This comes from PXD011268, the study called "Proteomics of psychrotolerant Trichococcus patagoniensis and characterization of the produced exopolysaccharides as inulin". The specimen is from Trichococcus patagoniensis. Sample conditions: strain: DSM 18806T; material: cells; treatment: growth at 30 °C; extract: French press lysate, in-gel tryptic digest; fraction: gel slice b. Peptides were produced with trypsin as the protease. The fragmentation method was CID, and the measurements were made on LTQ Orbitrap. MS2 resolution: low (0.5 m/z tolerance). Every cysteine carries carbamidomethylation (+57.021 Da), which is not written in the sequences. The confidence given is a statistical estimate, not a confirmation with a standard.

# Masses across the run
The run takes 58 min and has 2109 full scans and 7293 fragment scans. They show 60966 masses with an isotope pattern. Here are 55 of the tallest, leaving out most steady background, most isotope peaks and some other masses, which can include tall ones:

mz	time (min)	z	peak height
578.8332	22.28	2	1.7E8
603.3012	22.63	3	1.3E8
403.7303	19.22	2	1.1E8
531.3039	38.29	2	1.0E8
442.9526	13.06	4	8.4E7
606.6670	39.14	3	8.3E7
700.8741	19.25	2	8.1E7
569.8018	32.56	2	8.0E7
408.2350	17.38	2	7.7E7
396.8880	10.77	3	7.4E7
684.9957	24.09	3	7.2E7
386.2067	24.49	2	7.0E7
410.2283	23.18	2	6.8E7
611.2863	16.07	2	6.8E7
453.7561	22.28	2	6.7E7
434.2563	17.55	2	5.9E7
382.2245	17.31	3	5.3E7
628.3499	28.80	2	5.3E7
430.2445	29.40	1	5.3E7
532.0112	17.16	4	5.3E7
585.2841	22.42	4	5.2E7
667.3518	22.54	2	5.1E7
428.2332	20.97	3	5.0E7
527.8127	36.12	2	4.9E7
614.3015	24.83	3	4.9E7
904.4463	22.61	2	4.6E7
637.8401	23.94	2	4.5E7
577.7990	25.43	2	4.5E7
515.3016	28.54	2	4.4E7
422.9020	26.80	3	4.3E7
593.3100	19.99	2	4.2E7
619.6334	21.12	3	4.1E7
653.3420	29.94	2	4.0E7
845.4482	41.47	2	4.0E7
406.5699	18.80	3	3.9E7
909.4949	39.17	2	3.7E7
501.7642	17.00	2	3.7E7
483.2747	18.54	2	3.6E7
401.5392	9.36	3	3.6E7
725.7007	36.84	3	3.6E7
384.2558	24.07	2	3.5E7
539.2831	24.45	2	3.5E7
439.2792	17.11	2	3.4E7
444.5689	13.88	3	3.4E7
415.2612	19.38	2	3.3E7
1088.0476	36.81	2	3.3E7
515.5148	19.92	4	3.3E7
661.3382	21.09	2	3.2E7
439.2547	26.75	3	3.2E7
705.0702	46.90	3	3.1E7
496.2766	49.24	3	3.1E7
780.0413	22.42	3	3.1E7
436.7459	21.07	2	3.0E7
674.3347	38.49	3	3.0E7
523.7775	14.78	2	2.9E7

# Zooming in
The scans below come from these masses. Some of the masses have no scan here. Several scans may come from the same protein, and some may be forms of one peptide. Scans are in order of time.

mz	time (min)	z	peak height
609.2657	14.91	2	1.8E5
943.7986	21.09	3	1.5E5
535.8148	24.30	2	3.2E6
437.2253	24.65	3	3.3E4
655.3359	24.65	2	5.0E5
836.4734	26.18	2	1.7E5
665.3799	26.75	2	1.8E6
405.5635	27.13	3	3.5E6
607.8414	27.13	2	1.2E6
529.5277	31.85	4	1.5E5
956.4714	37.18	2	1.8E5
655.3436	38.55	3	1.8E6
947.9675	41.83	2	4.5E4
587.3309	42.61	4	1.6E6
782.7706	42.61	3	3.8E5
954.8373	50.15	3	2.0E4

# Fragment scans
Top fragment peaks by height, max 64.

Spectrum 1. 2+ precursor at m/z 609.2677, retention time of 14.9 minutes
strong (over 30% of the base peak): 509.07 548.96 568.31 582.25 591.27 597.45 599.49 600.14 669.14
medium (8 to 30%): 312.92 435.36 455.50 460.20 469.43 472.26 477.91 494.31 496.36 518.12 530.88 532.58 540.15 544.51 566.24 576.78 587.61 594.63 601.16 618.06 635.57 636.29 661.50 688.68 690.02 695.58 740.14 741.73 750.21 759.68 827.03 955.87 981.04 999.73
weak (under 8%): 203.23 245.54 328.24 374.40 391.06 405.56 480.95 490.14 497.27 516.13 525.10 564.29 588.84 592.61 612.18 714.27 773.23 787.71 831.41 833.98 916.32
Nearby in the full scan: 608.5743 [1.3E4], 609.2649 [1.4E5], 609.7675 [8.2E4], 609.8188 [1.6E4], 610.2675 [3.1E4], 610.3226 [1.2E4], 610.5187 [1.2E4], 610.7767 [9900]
Ion assignments: 391.06 (b3) | 477.91 (b4) | 548.96 (b5) | 582.25 (y4) | 600.14 (p-H2O++) | 618.06 (b6-H2O) | 669.14 (y5) | 740.14 (y6) | 827.03 (y7)
Peptide call: FDQSASPM[Oxidation]YR
Confidence in the match: confident, 99%
From: Ribonuclease J (rnj, A0A2T5IRE2)

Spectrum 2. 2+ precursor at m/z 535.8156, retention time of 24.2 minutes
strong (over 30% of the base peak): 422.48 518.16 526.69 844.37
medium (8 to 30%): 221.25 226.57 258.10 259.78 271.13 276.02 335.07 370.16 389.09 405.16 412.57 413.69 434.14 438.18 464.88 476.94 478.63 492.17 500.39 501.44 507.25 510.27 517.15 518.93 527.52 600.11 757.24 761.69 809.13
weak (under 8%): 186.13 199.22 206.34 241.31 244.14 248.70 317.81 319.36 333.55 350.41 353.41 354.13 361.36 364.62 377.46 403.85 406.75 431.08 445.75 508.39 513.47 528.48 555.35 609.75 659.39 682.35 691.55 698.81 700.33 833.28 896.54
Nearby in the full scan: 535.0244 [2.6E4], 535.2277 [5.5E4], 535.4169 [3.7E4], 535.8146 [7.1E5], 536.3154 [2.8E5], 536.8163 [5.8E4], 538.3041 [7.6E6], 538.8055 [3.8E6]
Ion assignments: 199.22 (a2) | 244.14 (y2-H2O) | 353.41 (b4-H2O) | 361.36 (y3) | 422.48 (y8++) | 526.69 (p-H2O++) | 700.33 (y6) | 757.24 (y7) | 844.37 (y8) | 896.54 (b9)
Peptide call: ILSGPEIVSR
Confidence in the match: probable, 95%
From: Ribonuclease J (rnj, A0A2T5IRE2)

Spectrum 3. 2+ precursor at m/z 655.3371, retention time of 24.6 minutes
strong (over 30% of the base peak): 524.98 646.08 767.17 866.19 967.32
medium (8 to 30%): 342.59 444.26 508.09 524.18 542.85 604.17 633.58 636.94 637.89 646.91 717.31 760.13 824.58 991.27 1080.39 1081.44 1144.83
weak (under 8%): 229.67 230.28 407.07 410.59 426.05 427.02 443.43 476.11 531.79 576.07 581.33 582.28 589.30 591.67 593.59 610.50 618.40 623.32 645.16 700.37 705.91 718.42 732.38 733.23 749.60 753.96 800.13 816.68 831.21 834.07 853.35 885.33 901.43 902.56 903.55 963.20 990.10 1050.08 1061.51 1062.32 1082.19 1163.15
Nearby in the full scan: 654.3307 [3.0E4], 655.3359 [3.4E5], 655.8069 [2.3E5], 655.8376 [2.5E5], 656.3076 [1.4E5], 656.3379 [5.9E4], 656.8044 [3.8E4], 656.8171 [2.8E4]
Ion assignments: 426.05 (b4-H2O) | 427.02 (b4-NH3) | 444.26 (b4) | 476.11 (y4) | 524.98 (b5-H2O) | 542.85 (b5) | 604.17 (y5) | 646.08 (p-H2O++) | 767.17 (y6) | 834.07 (b7) | 866.19 (y7) | 963.20 (b8) | 967.32 (y8) | 1080.39 (y9) | 1081.44 (y9 isotope)
Peptide call: DNITVYQESIK
Confidence in the match: confident, 99%
From: Histidinol dehydrogenase (hisD, A0A2T5IDB5)

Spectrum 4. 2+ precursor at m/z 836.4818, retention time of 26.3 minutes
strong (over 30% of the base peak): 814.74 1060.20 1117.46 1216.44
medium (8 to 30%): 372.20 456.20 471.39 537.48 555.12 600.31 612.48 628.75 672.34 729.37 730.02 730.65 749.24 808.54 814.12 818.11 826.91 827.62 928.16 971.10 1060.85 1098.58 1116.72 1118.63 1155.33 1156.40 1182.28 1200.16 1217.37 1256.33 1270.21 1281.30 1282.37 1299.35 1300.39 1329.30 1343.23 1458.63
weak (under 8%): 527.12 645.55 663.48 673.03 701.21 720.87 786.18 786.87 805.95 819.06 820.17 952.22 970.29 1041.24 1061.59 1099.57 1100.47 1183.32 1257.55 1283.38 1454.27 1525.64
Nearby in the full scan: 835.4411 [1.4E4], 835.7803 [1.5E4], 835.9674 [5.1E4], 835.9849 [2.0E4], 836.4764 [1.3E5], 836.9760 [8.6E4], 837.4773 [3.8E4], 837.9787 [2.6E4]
Ion assignments: 456.20 (b4) | 527.12 (a5) | 555.12 (b5) | 729.37 (y14++) | 749.24 (b8-NH3) | 786.87 (y15++) | 827.62 (p-H2O++) | 1060.20 (y10) | 1117.46 (y11) | 1118.63 (y11 isotope) | 1216.44 (y12) | 1217.37 (y12 isotope) | 1525.64 (b15)
Peptide call: VDKIVGPGNQYVALAK
Confidence in the match: confident, 98%
From: Histidinol dehydrogenase (hisD, A0A2T5IDB5)

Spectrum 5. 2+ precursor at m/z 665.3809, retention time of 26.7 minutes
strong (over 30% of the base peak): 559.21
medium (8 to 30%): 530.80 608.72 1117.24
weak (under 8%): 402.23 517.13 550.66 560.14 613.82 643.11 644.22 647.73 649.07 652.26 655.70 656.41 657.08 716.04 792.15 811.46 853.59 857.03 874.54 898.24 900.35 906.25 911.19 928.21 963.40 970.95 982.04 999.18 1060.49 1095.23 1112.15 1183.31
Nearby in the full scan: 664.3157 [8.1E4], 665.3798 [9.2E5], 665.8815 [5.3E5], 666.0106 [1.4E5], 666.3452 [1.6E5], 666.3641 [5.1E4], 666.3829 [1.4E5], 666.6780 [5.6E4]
Relative to scan 4, this peptide measures about 342.20 Da lighter. Shared peaks include scan 4's y10 and y11. Shifted by that mass: that scan's b15 to 1183.31 (b12 here).
Ion assignments: 402.23 (y4) | 530.80 (y10++) | 559.21 (y11++) | 608.72 (y12++) | 649.07 (b7-NH3) | 792.15 (y7) | 928.21 (b9) | 963.40 (y9) | 999.18 (b10) | 1060.49 (y10) | 1112.15 (b11) | 1117.24 (y11) | 1183.31 (b12)
Peptide call: IVGPGNQYVALAK
Confidence in the match: confident, 99%
From: Histidinol dehydrogenase (hisD, A0A2T5IDB5)

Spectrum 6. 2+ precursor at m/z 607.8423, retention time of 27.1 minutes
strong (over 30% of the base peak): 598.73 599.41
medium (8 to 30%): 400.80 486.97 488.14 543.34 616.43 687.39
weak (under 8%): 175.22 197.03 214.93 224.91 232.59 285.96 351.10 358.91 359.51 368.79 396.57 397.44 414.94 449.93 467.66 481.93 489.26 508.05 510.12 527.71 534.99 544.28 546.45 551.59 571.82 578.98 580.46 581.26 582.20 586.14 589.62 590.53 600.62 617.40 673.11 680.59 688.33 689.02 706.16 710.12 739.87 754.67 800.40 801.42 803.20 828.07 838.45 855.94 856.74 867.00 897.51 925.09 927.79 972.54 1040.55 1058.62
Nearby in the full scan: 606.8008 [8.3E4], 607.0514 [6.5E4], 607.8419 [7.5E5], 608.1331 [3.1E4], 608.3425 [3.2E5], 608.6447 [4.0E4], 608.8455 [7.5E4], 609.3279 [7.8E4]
Ion assignments: 175.22 (y1) | 224.91 (b2-H2O) | 400.80 (y7++) | 486.97 (y9++) | 510.12 (b5-H2O) | 543.34 (y10++) | 581.26 (b6-H2O) | 598.73 (p-H2O++) | 616.43 (y5) | 617.40 (y5 isotope) | 687.39 (y6) | 688.33 (y6 isotope) | 800.40 (y7) | 801.42 (y7 isotope) | 972.54 (y9) | 1040.55 (b10)
Peptide call: ELGDIAKEAIR
Confidence in the match: confident, 99%
From: Dihydroxy-acid dehydratase (ilvD, A0A2T5IPE6)

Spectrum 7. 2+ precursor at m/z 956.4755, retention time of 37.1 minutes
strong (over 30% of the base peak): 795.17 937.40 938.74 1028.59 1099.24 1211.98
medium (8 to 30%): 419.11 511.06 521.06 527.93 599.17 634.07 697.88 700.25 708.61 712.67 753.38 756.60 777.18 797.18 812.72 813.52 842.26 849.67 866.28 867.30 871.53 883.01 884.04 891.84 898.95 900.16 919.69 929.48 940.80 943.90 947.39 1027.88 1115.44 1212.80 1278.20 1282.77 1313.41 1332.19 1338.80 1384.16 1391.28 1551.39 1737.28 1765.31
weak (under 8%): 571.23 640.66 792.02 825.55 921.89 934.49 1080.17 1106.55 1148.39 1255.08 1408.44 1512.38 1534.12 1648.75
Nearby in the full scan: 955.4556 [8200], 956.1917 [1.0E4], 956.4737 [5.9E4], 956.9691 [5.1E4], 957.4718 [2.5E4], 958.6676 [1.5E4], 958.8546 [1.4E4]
Ion assignments: 511.06 (b5-NH3) | 521.06 (y4) | 527.93 (b5) | 571.23 (a6) | 599.17 (b6) | 634.07 (y5) | 700.25 (b7) | 756.60 (y13++) | 795.17 (b8-H2O) | 797.18 (y6) | 866.28 (b9-H2O) | 867.30 (b9-H2O isotope) | 884.04 (b9) | 937.40 (b10-H2O) | 947.39 (p-H2O++) | 1028.59 (y8) | 1099.24 (y9) | 1115.44 (b11) | 1278.20 (b12) | 1313.41 (y11) | 1391.28 (b13) | 1512.38 (y13) | 1551.39 (b14) | 1648.75 (b15-H2O)
Peptide call: TAINQATLAACYICDVK
Confidence in the match: confident, 99%
From: Histidinol dehydrogenase (hisD, A0A2T5IDB5)

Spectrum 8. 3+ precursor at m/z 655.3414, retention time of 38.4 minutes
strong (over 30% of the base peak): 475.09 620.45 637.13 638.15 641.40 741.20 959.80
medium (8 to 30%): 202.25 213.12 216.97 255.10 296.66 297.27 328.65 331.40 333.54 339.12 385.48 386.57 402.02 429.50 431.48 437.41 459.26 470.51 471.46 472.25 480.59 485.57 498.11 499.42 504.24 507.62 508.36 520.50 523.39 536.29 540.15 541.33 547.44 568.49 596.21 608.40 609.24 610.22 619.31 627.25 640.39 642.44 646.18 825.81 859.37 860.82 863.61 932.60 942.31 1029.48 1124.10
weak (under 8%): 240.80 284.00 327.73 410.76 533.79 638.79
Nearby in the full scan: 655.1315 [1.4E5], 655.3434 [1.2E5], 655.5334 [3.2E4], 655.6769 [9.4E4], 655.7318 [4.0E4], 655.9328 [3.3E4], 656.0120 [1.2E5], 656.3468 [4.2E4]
Ion assignments: no ion series assigned
Peptide call: unassigned

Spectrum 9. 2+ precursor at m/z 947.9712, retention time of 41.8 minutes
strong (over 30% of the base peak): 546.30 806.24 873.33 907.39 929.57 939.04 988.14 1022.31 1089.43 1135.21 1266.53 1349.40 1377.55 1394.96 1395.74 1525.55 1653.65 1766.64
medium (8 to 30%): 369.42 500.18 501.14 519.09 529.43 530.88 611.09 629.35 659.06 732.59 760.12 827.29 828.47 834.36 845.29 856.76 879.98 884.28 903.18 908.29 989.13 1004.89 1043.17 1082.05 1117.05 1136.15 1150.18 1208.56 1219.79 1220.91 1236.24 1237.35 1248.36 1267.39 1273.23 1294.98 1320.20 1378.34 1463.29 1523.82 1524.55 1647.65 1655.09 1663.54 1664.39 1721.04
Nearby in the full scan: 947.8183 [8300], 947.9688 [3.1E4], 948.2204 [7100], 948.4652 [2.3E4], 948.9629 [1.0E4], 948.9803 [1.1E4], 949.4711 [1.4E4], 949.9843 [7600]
Ion assignments: 500.18 (b4) | 546.30 (y5) | 611.09 (b5-H2O) | 629.35 (b5) | 659.06 (y6) | 760.12 (b6) | 806.24 (y7) | 827.29 (y14++) | 845.29 (a7) | 873.33 (b7) | 907.39 (y8) | 908.29 (y8 isotope) | 939.04 (p-H2O++) | 988.14 (b8) | 989.13 (b8 isotope) | 1022.31 (y9) | 1089.43 (b9) | 1135.21 (y10) | 1136.15 (y10 isotope) | 1236.24 (b10) | 1237.35 (b10 isotope) | 1248.36 (y11-H2O) | 1266.53 (y11) | 1267.39 (y11 isotope) | 1349.40 (b11) | 1524.55 (y13) | 1653.65 (y14) | 1663.54 (b14) | 1664.39 (b14 isotope) | 1766.64 (y15)
Peptide call: KIEEEMLDTFINAEGR
Confidence in the match: confident, 99%
From: Ribonuclease J (rnj, A0A2T5IRE2)

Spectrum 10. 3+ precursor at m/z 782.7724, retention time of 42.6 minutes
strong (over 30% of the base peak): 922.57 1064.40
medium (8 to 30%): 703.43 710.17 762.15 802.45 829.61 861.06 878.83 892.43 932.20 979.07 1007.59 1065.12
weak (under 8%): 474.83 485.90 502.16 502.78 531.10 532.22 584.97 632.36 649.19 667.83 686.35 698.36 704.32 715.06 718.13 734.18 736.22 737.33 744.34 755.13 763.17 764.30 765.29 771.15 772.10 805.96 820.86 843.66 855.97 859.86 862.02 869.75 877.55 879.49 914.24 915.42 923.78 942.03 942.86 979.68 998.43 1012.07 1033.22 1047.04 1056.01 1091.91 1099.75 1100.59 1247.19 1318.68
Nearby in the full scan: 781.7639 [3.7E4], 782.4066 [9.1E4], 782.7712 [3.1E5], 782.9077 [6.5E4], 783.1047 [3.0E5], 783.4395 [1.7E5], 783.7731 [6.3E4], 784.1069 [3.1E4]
Ion assignments: 584.97 (y10++) | 667.83 (b12++) | 710.17 (y19+++) | 715.06 (y12++) | 829.61 (y14++) | 878.83 (y15++) | 922.57 (y16++) | 979.07 (y17++) | 1007.59 (y18++) | 1064.40 (y19++)
Peptide call: FANGLSVNDFLRPNSVLNLKK
Confidence in the match: confident, 99%
From: Histidinol dehydrogenase (hisD, A0A2T5IDB5)

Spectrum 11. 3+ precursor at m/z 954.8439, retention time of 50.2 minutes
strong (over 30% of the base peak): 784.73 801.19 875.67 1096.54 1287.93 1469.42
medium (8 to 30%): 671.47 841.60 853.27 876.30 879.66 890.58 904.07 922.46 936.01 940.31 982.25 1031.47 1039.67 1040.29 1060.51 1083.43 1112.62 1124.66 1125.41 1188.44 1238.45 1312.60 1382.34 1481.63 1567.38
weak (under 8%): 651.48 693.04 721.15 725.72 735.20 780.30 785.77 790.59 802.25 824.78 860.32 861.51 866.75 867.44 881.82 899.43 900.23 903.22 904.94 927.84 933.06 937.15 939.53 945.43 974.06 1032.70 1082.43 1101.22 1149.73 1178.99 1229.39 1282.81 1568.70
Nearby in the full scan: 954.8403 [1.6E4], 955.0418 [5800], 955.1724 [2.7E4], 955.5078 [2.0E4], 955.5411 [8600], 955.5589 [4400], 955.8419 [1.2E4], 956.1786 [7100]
Ion assignments: 671.47 (y6) | 784.73 (y7) | 785.77 (y7 isotope) | 801.19 (b7) | 802.25 (b7 isotope) | 875.67 (b17++) | 899.43 (y8) | 1040.29 (b21++) | 1096.54 (b22++) | 1112.62 (y11) | 1125.41 (b23++) | 1238.45 (b25++) | 1282.81 (y13) | 1287.93 (b26++)
Peptide call: M[Oxidation]HMTGQVPAGNVLIDGIGVGDIGNIVLR
Confidence in the match: possible, 50%
Also possible: MHM[Oxidation]TGQVPAGNVLIDGIGVGDIGNIVLR [possible, 40%]
Same sequence; the site is what is uncertain.
From: Ribonuclease J (rnj, A0A2T5IRE2)

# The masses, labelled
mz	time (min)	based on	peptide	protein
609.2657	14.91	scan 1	FDQSASPM[Oxidation]YR	rnj
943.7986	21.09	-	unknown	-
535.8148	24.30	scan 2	ILSGPEIVSR	rnj
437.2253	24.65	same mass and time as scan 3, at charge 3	DNITVYQESIK	hisD
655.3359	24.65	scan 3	DNITVYQESIK	hisD
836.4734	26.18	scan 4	VDKIVGPGNQYVALAK	hisD
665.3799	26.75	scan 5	IVGPGNQYVALAK	hisD
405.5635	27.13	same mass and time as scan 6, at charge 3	ELGDIAKEAIR	ilvD
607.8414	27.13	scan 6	ELGDIAKEAIR	ilvD
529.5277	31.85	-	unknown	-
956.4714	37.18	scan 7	TAINQATLAACYICDVK	hisD
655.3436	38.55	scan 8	unknown	-
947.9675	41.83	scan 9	KIEEEMLDTFINAEGR	rnj
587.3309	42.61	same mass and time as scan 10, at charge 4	FANGLSVNDFLRPNSVLNLKK	hisD
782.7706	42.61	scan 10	FANGLSVNDFLRPNSVLNLKK	hisD
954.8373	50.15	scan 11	M[Oxidation]HMTGQVPAGNVLIDGIGVGDIGNIVLR (site uncertain)	rnj

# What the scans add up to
- Scans 1, 2, 9 and 11: 4 peptides of Ribonuclease J (rnj, A0A2T5IRE2). These scans cover residues 163-172, 207-222, 426-453 and 477-486 of its 559 residues.
- Scans 3, 4, 5, 7 and 10: 5 peptides of Histidinol dehydrogenase (hisD, A0A2T5IDB5). These scans cover residues 82-92, 150-166, 190-205 and 362-382 of its 416 residues.